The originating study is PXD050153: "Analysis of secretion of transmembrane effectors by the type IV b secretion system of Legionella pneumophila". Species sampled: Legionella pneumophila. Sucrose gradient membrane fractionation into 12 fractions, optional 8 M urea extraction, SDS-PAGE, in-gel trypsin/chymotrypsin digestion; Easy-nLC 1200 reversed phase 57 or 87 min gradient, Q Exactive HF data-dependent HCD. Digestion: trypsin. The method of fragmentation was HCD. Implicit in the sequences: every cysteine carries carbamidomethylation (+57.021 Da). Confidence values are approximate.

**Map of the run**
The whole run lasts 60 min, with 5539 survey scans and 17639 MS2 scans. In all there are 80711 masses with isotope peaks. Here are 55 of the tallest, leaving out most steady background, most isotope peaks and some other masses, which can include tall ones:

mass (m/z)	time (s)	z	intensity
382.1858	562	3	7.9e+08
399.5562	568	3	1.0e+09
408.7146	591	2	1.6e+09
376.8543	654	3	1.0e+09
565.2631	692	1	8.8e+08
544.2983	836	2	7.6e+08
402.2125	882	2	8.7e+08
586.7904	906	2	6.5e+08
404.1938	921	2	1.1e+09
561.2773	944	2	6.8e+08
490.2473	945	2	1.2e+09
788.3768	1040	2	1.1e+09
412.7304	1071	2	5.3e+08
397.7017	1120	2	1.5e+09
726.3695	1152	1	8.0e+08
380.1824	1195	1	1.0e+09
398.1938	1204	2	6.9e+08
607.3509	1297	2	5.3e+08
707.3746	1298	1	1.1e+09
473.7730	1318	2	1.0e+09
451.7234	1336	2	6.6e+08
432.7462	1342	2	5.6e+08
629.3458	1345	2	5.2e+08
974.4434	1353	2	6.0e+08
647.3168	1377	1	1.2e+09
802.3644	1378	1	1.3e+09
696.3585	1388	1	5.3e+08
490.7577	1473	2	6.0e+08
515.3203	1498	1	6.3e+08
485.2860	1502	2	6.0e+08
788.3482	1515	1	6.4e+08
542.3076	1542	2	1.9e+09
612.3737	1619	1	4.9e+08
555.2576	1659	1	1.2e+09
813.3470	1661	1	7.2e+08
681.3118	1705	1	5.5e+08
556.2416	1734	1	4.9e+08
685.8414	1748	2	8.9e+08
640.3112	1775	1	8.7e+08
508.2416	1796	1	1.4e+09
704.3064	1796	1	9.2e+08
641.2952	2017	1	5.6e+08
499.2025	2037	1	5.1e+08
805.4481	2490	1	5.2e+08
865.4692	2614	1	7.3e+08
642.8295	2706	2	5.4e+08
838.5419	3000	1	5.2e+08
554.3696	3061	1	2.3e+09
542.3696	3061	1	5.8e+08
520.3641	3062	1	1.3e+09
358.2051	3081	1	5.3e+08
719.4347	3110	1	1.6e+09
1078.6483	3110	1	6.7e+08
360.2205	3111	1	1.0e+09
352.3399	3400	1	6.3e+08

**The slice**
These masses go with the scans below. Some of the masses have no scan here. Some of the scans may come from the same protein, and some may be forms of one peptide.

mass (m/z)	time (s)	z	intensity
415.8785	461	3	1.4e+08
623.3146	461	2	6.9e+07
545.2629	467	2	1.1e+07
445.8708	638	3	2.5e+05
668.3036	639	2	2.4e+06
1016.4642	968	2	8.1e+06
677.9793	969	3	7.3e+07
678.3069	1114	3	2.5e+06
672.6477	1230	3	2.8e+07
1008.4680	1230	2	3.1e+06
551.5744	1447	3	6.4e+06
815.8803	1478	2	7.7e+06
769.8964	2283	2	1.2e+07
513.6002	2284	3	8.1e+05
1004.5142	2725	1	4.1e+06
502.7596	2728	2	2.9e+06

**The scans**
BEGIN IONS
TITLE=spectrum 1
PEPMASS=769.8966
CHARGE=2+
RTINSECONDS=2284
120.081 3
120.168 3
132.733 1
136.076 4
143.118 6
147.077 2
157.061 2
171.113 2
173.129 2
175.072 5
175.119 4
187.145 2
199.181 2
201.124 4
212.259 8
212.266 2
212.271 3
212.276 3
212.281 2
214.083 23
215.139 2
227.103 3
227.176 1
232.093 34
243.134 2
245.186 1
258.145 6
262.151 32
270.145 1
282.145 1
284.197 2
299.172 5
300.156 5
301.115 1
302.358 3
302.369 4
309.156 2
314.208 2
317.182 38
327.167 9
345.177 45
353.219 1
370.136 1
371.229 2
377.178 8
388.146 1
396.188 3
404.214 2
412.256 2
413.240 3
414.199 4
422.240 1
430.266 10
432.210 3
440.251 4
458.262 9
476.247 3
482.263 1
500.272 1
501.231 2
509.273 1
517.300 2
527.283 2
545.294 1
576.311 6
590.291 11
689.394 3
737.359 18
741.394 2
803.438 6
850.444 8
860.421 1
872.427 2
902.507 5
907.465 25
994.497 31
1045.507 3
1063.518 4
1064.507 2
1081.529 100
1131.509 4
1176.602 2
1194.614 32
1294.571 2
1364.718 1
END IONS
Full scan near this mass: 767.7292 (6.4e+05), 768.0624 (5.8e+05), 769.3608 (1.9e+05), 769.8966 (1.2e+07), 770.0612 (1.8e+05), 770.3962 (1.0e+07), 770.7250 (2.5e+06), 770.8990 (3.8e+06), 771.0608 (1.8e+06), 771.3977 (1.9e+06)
Peak assignments: imm. F (120.081) | internal GL-CO (143.118) | a2 (147.077) | b2-H2O (157.061) | internal GL (171.113) | internal IS-CO (173.129) | b2 (175.072) | y1 (175.119) | internal LI-CO (199.181) | internal IS (201.124) | b3-H2O (214.083) | internal LI (227.176) | b3 (232.093) | internal SGL (258.145) | y2 (262.151) | internal GLI (284.197) | internal LIS (314.208) | a4 (317.182) | b4-H2O (327.167) | b4 (345.177) | internal SGLI (371.229) | y3 (377.178) | a5 (430.266) | b5-H2O (440.251) | b5 (458.262) | y4 (476.247) | a6 (517.300) | b6-H2O (527.283) | b6 (545.294) | y5 (590.291) | y6 (737.359) | y7 (850.444) | y8 (907.465) | y9 (994.497) | y10-H2O (1063.518) | y10-NH3 (1064.507) | y10 (1081.529) | y11-H2O (1176.602) | y11 (1194.614) | y13 (1364.718)
Ranking:
1) SSGLISSGLFNVDSR: 0.99

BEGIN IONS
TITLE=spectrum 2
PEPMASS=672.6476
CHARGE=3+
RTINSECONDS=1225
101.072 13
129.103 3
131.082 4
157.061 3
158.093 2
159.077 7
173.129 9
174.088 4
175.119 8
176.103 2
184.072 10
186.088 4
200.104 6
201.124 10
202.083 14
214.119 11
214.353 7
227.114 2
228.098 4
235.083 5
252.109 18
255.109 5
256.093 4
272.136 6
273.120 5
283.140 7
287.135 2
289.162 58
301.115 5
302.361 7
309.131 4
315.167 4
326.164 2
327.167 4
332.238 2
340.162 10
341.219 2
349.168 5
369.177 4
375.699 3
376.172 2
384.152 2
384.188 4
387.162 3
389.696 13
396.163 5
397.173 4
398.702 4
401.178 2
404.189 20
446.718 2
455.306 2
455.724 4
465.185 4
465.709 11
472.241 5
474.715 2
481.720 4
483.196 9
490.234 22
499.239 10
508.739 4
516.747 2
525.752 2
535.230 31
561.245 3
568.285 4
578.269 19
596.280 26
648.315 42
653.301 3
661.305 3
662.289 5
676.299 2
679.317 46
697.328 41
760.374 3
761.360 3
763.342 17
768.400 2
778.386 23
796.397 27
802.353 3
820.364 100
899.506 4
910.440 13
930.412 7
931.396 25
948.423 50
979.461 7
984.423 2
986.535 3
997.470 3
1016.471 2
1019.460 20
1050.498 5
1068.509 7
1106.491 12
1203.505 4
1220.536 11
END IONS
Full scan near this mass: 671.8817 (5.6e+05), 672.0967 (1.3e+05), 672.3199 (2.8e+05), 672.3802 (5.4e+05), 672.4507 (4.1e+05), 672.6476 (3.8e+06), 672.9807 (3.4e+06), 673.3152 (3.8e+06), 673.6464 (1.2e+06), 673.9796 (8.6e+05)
Peak assignments: imm. Q (101.072) | internal SA-CO (131.082) | y1-NH3 (158.093) | internal SA (159.077) | internal SI-CO (173.129) | internal NS-CO (174.088) | y1 (175.119) | internal NS-H2O (184.072) | internal QG (186.088) | internal AQ (200.104) | internal SI (201.124) | internal NS (202.083) | internal VN (214.119) | b2-NH3 (235.083) | b2 (252.109) | internal NSA-H2O (255.109) | y2-NH3 (272.136) | internal NSA (273.120) | internal SAQ (287.135) | y2 (289.162) | internal QGD (301.115) | b3 (309.131) | internal TVN (315.167) | b7-H2O^2+ (340.162) | b7^2+ (349.168) | y3-NH3 (387.162) | b8-H2O^2+ (389.696) | b4 (396.163) | b8^2+ (398.702) | internal NSAQ (401.178) | y3 (404.189) | b9-H2O^2+ (446.718) | b9^2+ (455.724) | b5-H2O (465.185) | y8-H2O^2+ (465.709) | y8^2+ (474.715) | b5 (483.196) | b10-H2O^2+ (490.234) | b10^2+ (499.239) | b11-H2O^2+ (525.752) | y4 (535.230) | a6 (568.285) | b6-H2O (578.269) | b6 (596.280) | y5 (648.315) | b14-NH3^2+ (676.299) | b7-H2O (679.317) | b7 (697.328) | y6 (763.342) | a8 (768.400) | b8-H2O (778.386) | b8 (796.397) | y7-H2O (802.353) | y7 (820.364) | b9 (910.440) | y8-H2O (930.412) | y8-NH3 (931.396) | y8 (948.423) | b10-H2O (979.461) | b10 (997.470) | y9 (1019.460) | b11-H2O (1050.498) | b11 (1068.509) | y10 (1106.491) | y11-NH3 (1203.505) | y11 (1220.536)
Ranking:
1) NHGSSITVNSAQGDLMDNR: 0.98

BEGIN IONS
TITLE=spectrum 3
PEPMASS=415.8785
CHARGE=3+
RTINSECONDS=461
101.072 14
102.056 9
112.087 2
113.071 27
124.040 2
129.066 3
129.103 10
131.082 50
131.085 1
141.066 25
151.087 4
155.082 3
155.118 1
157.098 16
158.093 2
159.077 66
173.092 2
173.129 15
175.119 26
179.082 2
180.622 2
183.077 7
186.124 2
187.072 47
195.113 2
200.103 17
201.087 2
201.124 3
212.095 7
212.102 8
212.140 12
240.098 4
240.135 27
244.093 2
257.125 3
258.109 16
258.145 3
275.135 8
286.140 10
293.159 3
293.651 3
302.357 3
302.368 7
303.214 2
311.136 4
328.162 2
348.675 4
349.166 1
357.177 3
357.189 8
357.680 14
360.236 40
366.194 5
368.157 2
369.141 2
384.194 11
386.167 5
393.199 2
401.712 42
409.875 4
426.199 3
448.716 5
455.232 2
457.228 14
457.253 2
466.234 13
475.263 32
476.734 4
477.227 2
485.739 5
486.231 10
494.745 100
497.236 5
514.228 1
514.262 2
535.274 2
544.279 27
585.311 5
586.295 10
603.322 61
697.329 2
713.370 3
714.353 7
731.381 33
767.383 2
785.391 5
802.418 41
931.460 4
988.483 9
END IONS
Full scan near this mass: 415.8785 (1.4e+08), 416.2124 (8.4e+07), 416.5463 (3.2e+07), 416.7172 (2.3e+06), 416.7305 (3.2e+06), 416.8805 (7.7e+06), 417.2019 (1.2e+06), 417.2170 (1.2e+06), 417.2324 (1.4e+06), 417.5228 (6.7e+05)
Peak assignments: imm. Q (101.072) | imm. E (102.056) | imm. R-NH3 (112.087) | internal VG-CO (129.103) | a2 (131.082) | b2-H2O (141.066) | internal VG (157.098) | y1-NH3 (158.093) | b2 (159.077) | internal EA-CO (173.092) | internal TV-CO (173.129) | y1 (175.119) | y3^2+ (180.622) | internal EA-H2O (183.077) | internal GK (186.124) | internal GE (187.072) | internal AQ (200.103) | internal EA (201.087) | internal TV (201.124) | internal GEA-H2O (240.098) | b3-H2O (240.135) | internal QD (244.093) | internal QQ (257.125) | internal GEA (258.109) | b3 (258.145) | internal VGE (286.140) | y5-H2O^2+ (293.159) | y5-NH3^2+ (293.651) | y2 (303.214) | internal AQQ (328.162) | internal VGEA (357.177) | y6-H2O^2+ (357.189) | y6-NH3^2+ (357.680) | y3 (360.236) | y6^2+ (366.194) | internal GEAQ (386.167) | y7-NH3^2+ (393.199) | y7^2+ (401.712) | parent-H2O^3+ (409.875) | b5-H2O (426.199) | y8-H2O^2+ (457.228) | y4-H2O (457.253) | y8^2+ (466.234) | y4 (475.263) | y9-H2O^2+ (485.739) | y9-NH3^2+ (486.231) | y9^2+ (494.745) | b6-H2O (497.236) | y10-H2O^2+ (535.274) | y10^2+ (544.279) | y5-H2O (585.311) | y5-NH3 (586.295) | y5 (603.322) | y6-H2O (713.370) | y6-NH3 (714.353) | y6 (731.381) | y7-NH3 (785.391) | y7 (802.418) | y8 (931.460) | y9 (988.483)
Ranking:
1) GTVGEAQQDGKR: 0.99

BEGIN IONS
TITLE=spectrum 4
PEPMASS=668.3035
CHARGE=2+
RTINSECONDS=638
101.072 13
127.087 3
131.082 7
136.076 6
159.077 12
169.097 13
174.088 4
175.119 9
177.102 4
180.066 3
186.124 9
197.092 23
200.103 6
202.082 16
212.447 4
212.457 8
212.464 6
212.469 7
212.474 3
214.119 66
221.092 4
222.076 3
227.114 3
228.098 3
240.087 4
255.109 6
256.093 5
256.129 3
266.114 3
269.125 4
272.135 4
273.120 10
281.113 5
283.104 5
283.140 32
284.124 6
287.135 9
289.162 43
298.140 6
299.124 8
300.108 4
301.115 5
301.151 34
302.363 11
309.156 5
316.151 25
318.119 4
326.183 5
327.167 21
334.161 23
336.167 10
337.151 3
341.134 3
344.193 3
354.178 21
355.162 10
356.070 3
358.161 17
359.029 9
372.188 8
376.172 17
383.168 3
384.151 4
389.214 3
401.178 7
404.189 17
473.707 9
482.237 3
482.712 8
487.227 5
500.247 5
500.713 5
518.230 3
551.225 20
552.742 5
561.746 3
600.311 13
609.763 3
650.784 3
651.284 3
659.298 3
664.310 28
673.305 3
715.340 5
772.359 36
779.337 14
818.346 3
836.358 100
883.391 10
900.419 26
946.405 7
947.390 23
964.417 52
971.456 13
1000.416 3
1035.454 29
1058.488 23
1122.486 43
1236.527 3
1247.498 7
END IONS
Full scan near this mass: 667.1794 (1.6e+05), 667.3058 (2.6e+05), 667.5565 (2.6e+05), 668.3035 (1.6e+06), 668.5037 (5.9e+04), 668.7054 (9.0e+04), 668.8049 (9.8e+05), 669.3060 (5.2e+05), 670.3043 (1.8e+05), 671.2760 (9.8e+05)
Relative to scan 2, the neutral mass is about 680.33 Da lighter. The peaks in common include scan 2's y1, y2 and y3.
Peak assignments: imm. Q (101.072) | internal SA-CO (131.082) | internal SA (159.077) | internal NS-CO (174.088) | y1 (175.119) | a2 (186.124) | b2-NH3 (197.092) | internal AQ (200.103) | internal NS (202.082) | b2 (214.119) | internal NSA-H2O (255.109) | internal SAQ-H2O (269.125) | y2-NH3 (272.135) | internal NSA (273.120) | b3-H2O (283.140) | b3-NH3 (284.124) | internal SAQ (287.135) | y2 (289.162) | internal QGD (301.115) | b3 (301.151) | a4 (344.193) | b4-H2O (354.178) | b4-NH3 (355.162) | b4 (372.188) | internal NSAQ (401.178) | y3 (404.189) | y8-H2O^2+ (473.707) | b5-H2O (482.237) | y8^2+ (482.712) | y4-CH4SO (487.227) | b5 (500.247) | y9^2+ (518.230) | y4 (551.225) | y10-H2O^2+ (552.742) | y10^2+ (561.746) | y5-CH4SO (600.311) | y11-H2O^2+ (609.763) | parent-H2O^2+ (659.298) | y5 (664.310) | y6-CH4SO (715.340) | y7-CH4SO (772.359) | y6 (779.337) | y7-H2O (818.346) | y7 (836.358) | y8-CH4SO (900.419) | y8-H2O (946.405) | y8-NH3 (947.390) | y8 (964.417) | y9-CH4SO (971.456) | y9 (1035.454) | y10-CH4SO (1058.488) | y10 (1122.486) | y11 (1236.527)
Ranking:
1) VNSAQGDLM[Oxidation]DNR: 0.99

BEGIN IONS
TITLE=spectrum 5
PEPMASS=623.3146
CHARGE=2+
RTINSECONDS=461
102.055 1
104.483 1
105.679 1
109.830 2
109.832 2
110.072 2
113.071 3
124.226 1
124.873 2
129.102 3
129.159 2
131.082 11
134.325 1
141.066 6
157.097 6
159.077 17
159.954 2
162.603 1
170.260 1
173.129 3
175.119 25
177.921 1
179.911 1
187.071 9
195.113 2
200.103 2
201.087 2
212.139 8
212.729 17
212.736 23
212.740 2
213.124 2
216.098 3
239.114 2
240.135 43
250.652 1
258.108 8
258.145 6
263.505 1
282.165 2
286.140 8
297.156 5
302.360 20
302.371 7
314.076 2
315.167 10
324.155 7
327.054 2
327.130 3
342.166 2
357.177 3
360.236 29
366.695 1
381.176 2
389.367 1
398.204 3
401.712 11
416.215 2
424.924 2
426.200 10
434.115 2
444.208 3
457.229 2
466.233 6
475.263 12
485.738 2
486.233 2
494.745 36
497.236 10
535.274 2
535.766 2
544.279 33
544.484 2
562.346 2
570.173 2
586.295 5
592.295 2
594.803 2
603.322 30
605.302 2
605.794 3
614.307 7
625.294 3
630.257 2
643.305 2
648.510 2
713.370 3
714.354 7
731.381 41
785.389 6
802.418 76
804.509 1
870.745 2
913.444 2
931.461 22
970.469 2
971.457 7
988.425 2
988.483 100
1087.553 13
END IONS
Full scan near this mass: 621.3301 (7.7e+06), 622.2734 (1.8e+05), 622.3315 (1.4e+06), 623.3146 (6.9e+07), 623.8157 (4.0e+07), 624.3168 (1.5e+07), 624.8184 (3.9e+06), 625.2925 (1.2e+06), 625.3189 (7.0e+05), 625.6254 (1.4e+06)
The same neutral mass as scan 3, at another charge and at about the same time. Shared peaks include scan 3's y6, y7, y7^2+, y8, y8^2+, y9, y9^2+ and y10^2+.
Peak assignments: imm. E (102.055) | internal VG-CO (129.102) | a2 (131.082) | b2-H2O (141.066) | internal VG (157.097) | b2 (159.077) | y1 (175.119) | internal GE (187.071) | internal AQ (200.103) | internal EA (201.087) | b3-H2O (240.135) | internal GEA (258.108) | b3 (258.145) | internal VGE (286.140) | b4-H2O (297.156) | b4 (315.167) | internal VGEA (357.177) | y3 (360.236) | y7^2+ (401.712) | a5 (416.215) | b5-H2O (426.200) | b5 (444.208) | y8-H2O^2+ (457.229) | y8^2+ (466.233) | y4 (475.263) | y9-H2O^2+ (485.738) | y9-NH3^2+ (486.233) | y9^2+ (494.745) | b6-H2O (497.236) | y10-H2O^2+ (535.274) | y10-NH3^2+ (535.766) | y10^2+ (544.279) | y5-NH3 (586.295) | y11^2+ (594.803) | y5 (603.322) | parent-H2O^2+ (614.307) | b7-H2O (625.294) | b7 (643.305) | y6-H2O (713.370) | y6-NH3 (714.354) | y6 (731.381) | y7-NH3 (785.389) | y7 (802.418) | y8-H2O (913.444) | y8 (931.461) | y9-H2O (970.469) | y9-NH3 (971.457) | y9 (988.483) | y10 (1087.553)
Ranking:
1) GTVGEAQQDGKR: 0.99

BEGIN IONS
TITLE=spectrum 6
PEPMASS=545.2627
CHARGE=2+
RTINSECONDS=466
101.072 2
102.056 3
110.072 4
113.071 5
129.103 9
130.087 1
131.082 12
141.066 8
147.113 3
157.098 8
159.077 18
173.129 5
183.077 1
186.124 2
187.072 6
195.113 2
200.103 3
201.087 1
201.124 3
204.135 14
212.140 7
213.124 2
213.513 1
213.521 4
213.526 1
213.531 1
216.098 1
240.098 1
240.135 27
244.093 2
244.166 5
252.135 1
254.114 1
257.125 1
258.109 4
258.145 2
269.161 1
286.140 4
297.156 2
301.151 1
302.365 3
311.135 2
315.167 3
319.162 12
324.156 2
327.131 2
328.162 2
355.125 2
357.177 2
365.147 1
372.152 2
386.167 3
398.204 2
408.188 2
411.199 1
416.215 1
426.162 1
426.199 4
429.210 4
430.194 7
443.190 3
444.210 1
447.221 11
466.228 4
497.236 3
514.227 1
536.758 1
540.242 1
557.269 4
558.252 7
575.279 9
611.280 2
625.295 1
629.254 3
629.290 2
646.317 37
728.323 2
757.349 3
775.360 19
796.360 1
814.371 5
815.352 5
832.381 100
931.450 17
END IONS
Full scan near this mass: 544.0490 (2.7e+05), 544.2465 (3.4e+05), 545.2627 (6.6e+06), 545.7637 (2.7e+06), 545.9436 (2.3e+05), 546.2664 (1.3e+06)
Compared with scan 3, the neutral mass is about 156.10 Da lighter. Recurring here: scan 3's b2 and b3. Shifted by that mass: that scan's y2 to 147.113 (y1 here), y3 to 204.135 (y2 here), y4 to 319.162 (y3 here), y5 to 447.221 (y4 here), y6 to 575.279 (y5 here).
Peak assignments: imm. Q (101.072) | imm. E (102.056) | y1-H2O (129.103) | y1-NH3 (130.087) | a2 (131.082) | b2-H2O (141.066) | y1 (147.113) | internal VG (157.098) | b2 (159.077) | internal TV-CO (173.129) | internal EA-H2O (183.077) | y2-H2O (186.124) | internal GE (187.072) | internal AQ (200.103) | internal EA (201.087) | internal TV (201.124) | y2 (204.135) | internal QD-CO (216.098) | internal GEA-H2O (240.098) | b3-H2O (240.135) | internal QD (244.093) | internal QQ (257.125) | internal GEA (258.109) | b3 (258.145) | internal VGE (286.140) | b4-H2O (297.156) | y3-H2O (301.151) | b4 (315.167) | y3 (319.162) | internal AQQ (328.162) | internal VGEA (357.177) | internal QQD (372.152) | internal GEAQ (386.167) | a5 (416.215) | b5-H2O (426.199) | y4-H2O (429.210) | y4-NH3 (430.194) | internal AQQD (443.190) | b5 (444.210) | y4 (447.221) | y9^2+ (466.228) | b6-H2O (497.236) | y5-H2O (557.269) | y5-NH3 (558.252) | y5 (575.279) | b7-H2O (625.295) | y6-NH3 (629.290) | y6 (646.317) | y7-H2O (757.349) | y7 (775.360) | y8-H2O (814.371) | y8-NH3 (815.352) | y8 (832.381) | y9 (931.450)
Ranking:
1) GTVGEAQQDGK: 0.99

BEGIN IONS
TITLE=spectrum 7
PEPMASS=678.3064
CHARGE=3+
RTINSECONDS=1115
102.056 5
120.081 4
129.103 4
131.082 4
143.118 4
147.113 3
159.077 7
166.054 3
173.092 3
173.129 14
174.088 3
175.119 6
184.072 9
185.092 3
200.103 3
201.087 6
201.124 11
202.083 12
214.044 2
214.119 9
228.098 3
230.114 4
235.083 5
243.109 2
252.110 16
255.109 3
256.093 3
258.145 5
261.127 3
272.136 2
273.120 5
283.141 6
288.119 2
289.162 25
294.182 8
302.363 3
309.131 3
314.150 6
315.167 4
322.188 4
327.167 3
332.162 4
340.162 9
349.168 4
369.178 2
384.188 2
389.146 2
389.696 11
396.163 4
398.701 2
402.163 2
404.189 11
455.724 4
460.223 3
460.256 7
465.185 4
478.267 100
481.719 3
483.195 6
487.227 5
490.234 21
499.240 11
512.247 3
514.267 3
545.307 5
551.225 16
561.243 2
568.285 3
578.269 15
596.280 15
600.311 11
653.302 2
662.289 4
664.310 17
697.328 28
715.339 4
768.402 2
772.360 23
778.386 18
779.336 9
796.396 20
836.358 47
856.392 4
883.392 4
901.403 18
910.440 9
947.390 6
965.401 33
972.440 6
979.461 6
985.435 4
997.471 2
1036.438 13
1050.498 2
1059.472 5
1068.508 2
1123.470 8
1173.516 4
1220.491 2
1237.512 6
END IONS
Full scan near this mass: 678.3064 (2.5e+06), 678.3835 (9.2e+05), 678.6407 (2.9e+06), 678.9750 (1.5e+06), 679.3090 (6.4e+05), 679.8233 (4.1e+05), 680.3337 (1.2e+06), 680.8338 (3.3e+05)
Relative to scan 2, the neutral mass is about 16.98 Da heavier. The peaks in common include that scan's b9, b9^2+, b10, b10^2+, b11, y1, y2 and y3. Moved by the same mass: scan 2's y8 to 965.401, y9 to 1036.438, y10 to 1123.470, y11 to 1237.512.
Peak assignments: internal SA-CO (131.082) | internal SA (159.077) | internal AQ[Deamidated]-CO (173.092) | internal SI-CO (173.129) | internal NS-CO (174.088) | y1 (175.119) | internal NS-H2O (184.072) | internal AQ[Deamidated] (201.087) | internal SI (201.124) | internal NS (202.083) | internal VN (214.119) | b2-NH3 (235.083) | b2 (252.110) | internal NSA-H2O (255.109) | internal LM[Oxidation] (261.127) | y2-NH3 (272.136) | internal NSA (273.120) | internal SAQ[Deamidated] (288.119) | y2 (289.162) | b3 (309.131) | internal TVN (315.167) | b7-H2O^2+ (340.162) | b7^2+ (349.168) | b8-H2O^2+ (389.696) | b4 (396.163) | b8^2+ (398.701) | internal NSAQ[Deamidated] (402.163) | y3 (404.189) | b9^2+ (455.724) | b5-H2O (465.185) | b5 (483.195) | y4-CH4SO (487.227) | b10-H2O^2+ (490.234) | b10^2+ (499.240) | y4 (551.225) | a6 (568.285) | b6-H2O (578.269) | b6 (596.280) | y5-CH4SO (600.311) | y5 (664.310) | b7 (697.328) | y6-CH4SO (715.339) | a8 (768.402) | y7-CH4SO (772.360) | b8-H2O (778.386) | y6 (779.336) | b8 (796.396) | y7 (836.358) | y8-CH4SO (901.403) | b9 (910.440) | y8-H2O (947.390) | y8 (965.401) | y9-CH4SO (972.440) | b10-H2O (979.461) | b10 (997.471) | y9 (1036.438) | b11-H2O (1050.498) | y10-CH4SO (1059.472) | b11 (1068.508) | y10 (1123.470) | y11-CH4SO (1173.516) | y11-NH3 (1220.491) | y11 (1237.512)
Ranking:
1) NHGSSITVNSAQ[Deamidated]GDLM[Oxidation]DNR: 0.98

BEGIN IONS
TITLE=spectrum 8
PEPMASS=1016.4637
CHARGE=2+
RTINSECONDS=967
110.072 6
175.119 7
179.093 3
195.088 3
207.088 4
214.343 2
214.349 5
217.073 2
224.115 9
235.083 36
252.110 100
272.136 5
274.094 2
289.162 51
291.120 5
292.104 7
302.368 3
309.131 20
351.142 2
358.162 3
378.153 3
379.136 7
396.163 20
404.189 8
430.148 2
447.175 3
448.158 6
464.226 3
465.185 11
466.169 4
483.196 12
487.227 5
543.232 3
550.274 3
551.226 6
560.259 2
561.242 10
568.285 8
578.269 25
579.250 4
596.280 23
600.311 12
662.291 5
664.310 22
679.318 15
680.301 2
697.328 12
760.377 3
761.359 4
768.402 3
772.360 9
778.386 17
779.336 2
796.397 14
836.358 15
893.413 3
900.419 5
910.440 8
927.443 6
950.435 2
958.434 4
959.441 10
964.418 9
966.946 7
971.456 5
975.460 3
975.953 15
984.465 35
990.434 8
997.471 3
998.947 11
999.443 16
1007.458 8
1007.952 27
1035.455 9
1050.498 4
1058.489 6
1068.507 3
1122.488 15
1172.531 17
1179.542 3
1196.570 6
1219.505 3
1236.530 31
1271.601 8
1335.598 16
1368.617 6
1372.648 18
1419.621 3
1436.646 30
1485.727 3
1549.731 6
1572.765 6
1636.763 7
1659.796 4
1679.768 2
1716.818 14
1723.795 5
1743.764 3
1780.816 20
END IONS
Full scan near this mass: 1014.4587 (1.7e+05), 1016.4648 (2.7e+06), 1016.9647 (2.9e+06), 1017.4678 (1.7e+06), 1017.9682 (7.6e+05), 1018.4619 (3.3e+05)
Compared with scan 7, this peptide measures about 0.98 Da lighter. Recurring here: that scan's b11, y1, y2, y3, y4, y5, y6 and y7. Shifted by that mass: that scan's y8 to 964.418, y9 to 1035.455, y10 to 1122.488, y11 to 1236.530.
Peak assignments: imm. H (110.072) | y1 (175.119) | internal HG (195.088) | a2 (224.115) | b2-NH3 (235.083) | b2 (252.110) | y2-NH3 (272.136) | y2 (289.162) | b3-H2O (291.120) | b3-NH3 (292.104) | b3 (309.131) | b4-H2O (378.153) | b4-NH3 (379.136) | b4 (396.163) | y3 (404.189) | b5-H2O (465.185) | b5-NH3 (466.169) | b5 (483.196) | y4-CH4SO (487.227) | y4 (551.226) | a6 (568.285) | b6-H2O (578.269) | b6-NH3 (579.250) | b6 (596.280) | y5-CH4SO (600.311) | y5 (664.310) | b7-H2O (679.318) | b7-NH3 (680.301) | b7 (697.328) | a8 (768.402) | y7-CH4SO (772.360) | b8-H2O (778.386) | y6 (779.336) | b8 (796.397) | y7 (836.358) | b9-NH3 (893.413) | y8-CH4SO (900.419) | b9 (910.440) | y18-CH4SO^2+ (927.443) | y18-H2O^2+ (950.435) | y18^2+ (959.441) | y8 (964.418) | y9-CH4SO (971.456) | parent-CH4SO^2+ (984.465) | b10 (997.471) | parent-H2O^2+ (1007.458) | parent-NH3^2+ (1007.952) | y9 (1035.455) | b11-H2O (1050.498) | y10-CH4SO (1058.489) | b11 (1068.507) | y10 (1122.488) | y11-CH4SO (1172.531) | b12-NH3 (1179.542) | b12 (1196.570) | y11-NH3 (1219.505) | y11 (1236.530) | y12-CH4SO (1271.601) | y12 (1335.598) | b14 (1368.617) | y13-CH4SO (1372.648) | y13-NH3 (1419.621) | y13 (1436.646) | y14-CH4SO (1485.727) | y14 (1549.731) | y15-CH4SO (1572.765) | y15 (1636.763) | y16-CH4SO (1659.796) | b17-CH4SO (1679.768) | y17-CH4SO (1716.818) | y16 (1723.795) | b17 (1743.764) | y17 (1780.816)
Ranking:
1) NHGSSITVNSAQGDLM[Oxidation]DNR: 0.99

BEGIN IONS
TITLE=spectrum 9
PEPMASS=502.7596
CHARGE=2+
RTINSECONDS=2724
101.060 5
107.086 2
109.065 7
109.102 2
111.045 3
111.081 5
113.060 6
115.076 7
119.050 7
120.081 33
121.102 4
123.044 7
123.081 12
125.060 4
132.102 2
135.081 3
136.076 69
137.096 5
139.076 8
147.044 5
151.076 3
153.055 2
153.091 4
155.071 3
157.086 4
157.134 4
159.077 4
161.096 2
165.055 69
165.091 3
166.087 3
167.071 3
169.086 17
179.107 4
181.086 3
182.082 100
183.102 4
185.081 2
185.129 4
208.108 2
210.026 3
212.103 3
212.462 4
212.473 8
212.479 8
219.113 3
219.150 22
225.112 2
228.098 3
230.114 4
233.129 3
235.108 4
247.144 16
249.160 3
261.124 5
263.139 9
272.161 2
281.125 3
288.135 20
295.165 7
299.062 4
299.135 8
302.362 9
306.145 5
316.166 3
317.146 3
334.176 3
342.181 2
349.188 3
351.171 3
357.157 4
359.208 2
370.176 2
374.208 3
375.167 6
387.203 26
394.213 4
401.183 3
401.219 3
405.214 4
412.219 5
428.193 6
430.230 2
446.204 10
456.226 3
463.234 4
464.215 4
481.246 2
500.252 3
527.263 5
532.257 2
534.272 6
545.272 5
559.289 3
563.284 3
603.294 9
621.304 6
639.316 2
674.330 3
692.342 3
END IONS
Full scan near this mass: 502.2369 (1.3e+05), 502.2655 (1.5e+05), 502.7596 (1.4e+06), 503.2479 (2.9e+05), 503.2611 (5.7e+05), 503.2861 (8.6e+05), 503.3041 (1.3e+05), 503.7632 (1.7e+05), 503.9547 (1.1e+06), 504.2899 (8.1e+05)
Peak assignments: imm. F (120.081) | imm. Y (136.076) | y1 (182.082) | internal ASA-H2O (212.103) | a2 (219.150) | internal ASA (230.114) | b2 (247.144) | internal SAI (272.161) | internal FSA-H2O (288.135) | y2 (295.165) | internal FSA (306.145) | internal VFS-H2O (316.166) | internal SASA (317.146) | internal VFS (334.176) | b3 (394.213) | internal VFSA (405.214) | b4-H2O (463.234) | b4 (481.246) | b5-H2O (534.272) | b6-H2O (621.304) | b6 (639.316) | b7-H2O (692.342)
Ranking:
1) FVFSASAIY: 0.99

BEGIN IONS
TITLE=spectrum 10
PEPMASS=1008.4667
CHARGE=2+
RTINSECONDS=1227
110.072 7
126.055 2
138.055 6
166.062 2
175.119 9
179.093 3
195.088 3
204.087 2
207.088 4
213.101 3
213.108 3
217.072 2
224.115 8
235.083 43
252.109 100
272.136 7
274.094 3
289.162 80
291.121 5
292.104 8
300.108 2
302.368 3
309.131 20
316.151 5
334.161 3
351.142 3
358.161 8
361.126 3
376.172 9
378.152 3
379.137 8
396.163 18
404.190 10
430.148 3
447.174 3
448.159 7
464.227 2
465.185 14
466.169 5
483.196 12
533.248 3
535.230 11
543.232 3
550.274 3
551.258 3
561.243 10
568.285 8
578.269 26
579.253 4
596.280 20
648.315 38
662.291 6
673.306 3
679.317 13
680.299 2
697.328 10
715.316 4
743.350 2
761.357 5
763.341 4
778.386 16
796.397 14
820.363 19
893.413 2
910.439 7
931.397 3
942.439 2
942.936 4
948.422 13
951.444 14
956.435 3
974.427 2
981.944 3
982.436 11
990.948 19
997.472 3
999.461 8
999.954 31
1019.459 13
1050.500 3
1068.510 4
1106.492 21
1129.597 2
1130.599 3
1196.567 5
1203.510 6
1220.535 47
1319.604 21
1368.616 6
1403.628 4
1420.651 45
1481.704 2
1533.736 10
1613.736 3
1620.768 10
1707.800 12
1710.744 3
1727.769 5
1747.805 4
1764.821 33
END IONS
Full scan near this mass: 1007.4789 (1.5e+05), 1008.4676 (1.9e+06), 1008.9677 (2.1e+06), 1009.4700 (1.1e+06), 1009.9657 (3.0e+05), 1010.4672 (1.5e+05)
The same neutral mass as scan 2, in a different charge state and at about the same time. The peaks in common include scan 2's y4, y5, y6, y7, y8, y9, y10 and y11.
Peak assignments: imm. H (110.072) | y1 (175.119) | internal HG (195.088) | a2 (224.115) | b2-NH3 (235.083) | b2 (252.109) | y2-NH3 (272.136) | y2 (289.162) | b3-H2O (291.121) | b3-NH3 (292.104) | b3 (309.131) | b4-H2O (378.152) | b4-NH3 (379.137) | b4 (396.163) | y3 (404.190) | b5-H2O (465.185) | b5-NH3 (466.169) | b5 (483.196) | y4 (535.230) | a6 (568.285) | b6-H2O (578.269) | b6-NH3 (579.253) | b6 (596.280) | y5 (648.315) | b7-H2O (679.317) | b7-NH3 (680.299) | b7 (697.328) | y6 (763.341) | b8-H2O (778.386) | b8 (796.397) | y7 (820.363) | b9-NH3 (893.413) | b9 (910.439) | y8-NH3 (931.397) | y18-H2O^2+ (942.439) | y18-NH3^2+ (942.936) | y8 (948.422) | y18^2+ (951.444) | b10 (997.472) | parent-H2O^2+ (999.461) | parent-NH3^2+ (999.954) | y9 (1019.459) | b11-H2O (1050.500) | b11 (1068.510) | y10 (1106.492) | b12 (1196.567) | y11-NH3 (1203.510) | y11 (1220.535) | y12 (1319.604) | b14 (1368.616) | y13-NH3 (1403.628) | y13 (1420.651) | b15 (1481.704) | y14 (1533.736) | y15 (1620.768) | y16 (1707.800) | b17-NH3 (1710.744) | b17 (1727.769) | y17-NH3 (1747.805) | y17 (1764.821)
Ranking:
1) NHGSSITVNSAQGDLMDNR: 0.99

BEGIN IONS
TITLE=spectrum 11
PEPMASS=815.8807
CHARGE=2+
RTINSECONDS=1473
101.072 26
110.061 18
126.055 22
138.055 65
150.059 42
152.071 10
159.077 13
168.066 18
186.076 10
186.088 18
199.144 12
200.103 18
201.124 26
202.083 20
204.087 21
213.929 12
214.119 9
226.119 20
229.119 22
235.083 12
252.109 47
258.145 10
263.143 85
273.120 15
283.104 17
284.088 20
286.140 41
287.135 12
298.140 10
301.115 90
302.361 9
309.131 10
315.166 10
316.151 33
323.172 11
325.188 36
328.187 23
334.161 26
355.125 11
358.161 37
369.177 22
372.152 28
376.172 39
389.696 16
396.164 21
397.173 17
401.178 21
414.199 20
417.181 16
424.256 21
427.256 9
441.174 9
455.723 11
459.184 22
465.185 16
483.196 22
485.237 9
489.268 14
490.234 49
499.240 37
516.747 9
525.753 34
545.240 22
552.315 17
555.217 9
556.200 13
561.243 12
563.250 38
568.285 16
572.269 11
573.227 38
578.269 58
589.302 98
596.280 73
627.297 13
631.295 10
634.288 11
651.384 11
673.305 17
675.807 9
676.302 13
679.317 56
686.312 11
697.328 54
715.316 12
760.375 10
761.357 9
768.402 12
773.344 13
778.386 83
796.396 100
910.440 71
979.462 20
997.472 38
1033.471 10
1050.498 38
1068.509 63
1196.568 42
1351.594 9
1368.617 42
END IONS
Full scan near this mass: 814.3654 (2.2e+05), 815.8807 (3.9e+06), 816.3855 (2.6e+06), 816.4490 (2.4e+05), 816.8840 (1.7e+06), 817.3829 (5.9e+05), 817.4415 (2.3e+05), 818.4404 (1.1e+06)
Relative to scan 10, the neutral mass is about 385.17 Da lighter. Recurring here: that scan's b6, b7, b8, b9, b10, b11, b12 and b14. Shifted by that mass: scan 10's y4 to 150.059 (y1 here), y5 to 263.143 (y2 here), y8 to 563.250 (y5 here), y9 to 634.288 (y6 here).
Peak assignments: imm. Q (101.072) | y1 (150.059) | internal SA (159.077) | internal QG (186.088) | internal AQ (200.103) | internal SI (201.124) | internal NS (202.083) | internal VN (214.119) | internal DL (229.119) | b2-NH3 (235.083) | b2 (252.109) | y2 (263.143) | internal NSA (273.120) | internal GDL (286.140) | internal SAQ (287.135) | internal QGD (301.115) | b3 (309.131) | internal TVN (315.166) | internal AQGD (372.152) | b8-H2O^2+ (389.696) | b4 (396.164) | internal NSAQ (401.178) | internal QGDL (414.199) | y4-H2O (417.181) | b9^2+ (455.723) | b5-H2O (465.185) | b5 (483.196) | b10-H2O^2+ (490.234) | b10^2+ (499.240) | b11-H2O^2+ (525.753) | y5-H2O (545.240) | y5 (563.250) | a6 (568.285) | b6-H2O (578.269) | b6 (596.280) | b13^2+ (627.297) | y6 (634.288) | b14-H2O^2+ (675.807) | b14-NH3^2+ (676.302) | b7-H2O (679.317) | b7 (697.328) | a8 (768.402) | b8-H2O (778.386) | b8 (796.396) | b9 (910.440) | b10-H2O (979.462) | b10 (997.472) | b11-H2O (1050.498) | b11 (1068.509) | b12 (1196.568) | b14-NH3 (1351.594) | b14 (1368.617)
Ranking:
1) NHGSSITVNSAQGDLM: 0.99

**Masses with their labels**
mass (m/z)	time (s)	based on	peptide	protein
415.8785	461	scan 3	GTVGEAQQDGKR	Lpg1974 family pore-forming outer membrane protein (A0AAP3HGA8)
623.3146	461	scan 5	GTVGEAQQDGKR	Lpg1974 family pore-forming outer membrane protein (A0AAP3HGA8)
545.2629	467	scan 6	GTVGEAQQDGK	Lpg1974 family pore-forming outer membrane protein (A0AAP3HGA8)
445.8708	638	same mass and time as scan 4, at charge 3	VNSAQGDLM[Oxidation]DNR	Lpg1974 family pore-forming outer membrane protein (A0AAP3HGA8)
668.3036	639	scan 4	VNSAQGDLM[Oxidation]DNR	Lpg1974 family pore-forming outer membrane protein (A0AAP3HGA8)
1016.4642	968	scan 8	NHGSSITVNSAQGDLM[Oxidation]DNR	Lpg1974 family pore-forming outer membrane protein (A0AAP3HGA8)
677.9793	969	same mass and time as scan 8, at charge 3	NHGSSITVNSAQGDLM[Oxidation]DNR	Lpg1974 family pore-forming outer membrane protein (A0AAP3HGA8)
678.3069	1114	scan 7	NHGSSITVNSAQ[Deamidated]GDLM[Oxidation]DNR	Lpg1974 family pore-forming outer membrane protein (A0AAP3HGA8)
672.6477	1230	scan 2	NHGSSITVNSAQGDLMDNR	Lpg1974 family pore-forming outer membrane protein (A0AAP3HGA8)
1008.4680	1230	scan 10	NHGSSITVNSAQGDLMDNR	Lpg1974 family pore-forming outer membrane protein (A0AAP3HGA8)
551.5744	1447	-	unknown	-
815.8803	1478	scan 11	NHGSSITVNSAQGDLM	Lpg1974 family pore-forming outer membrane protein (A0AAP3HGA8)
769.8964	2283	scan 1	SSGLISSGLFNVDSR	Lpg1974 family pore-forming outer membrane protein (A0AAP3HGA8)
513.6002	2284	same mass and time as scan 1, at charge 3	SSGLISSGLFNVDSR	Lpg1974 family pore-forming outer membrane protein (A0AAP3HGA8)
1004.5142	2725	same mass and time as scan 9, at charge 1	FVFSASAIY	Lpg1974 family pore-forming outer membrane protein (A0AAP3HGA8)
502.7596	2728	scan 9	FVFSASAIY	Lpg1974 family pore-forming outer membrane protein (A0AAP3HGA8)

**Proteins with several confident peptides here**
- Scans 1, 2, 3, 4, 5, 6, 7, 8, 9, 10 and 11: 7 peptides of Lpg1974 family pore-forming outer membrane protein (O6C86_10850, A0AAP3HGA8). These scans cover residues 21-41, 60-74 and 102-120 of its 356 residues.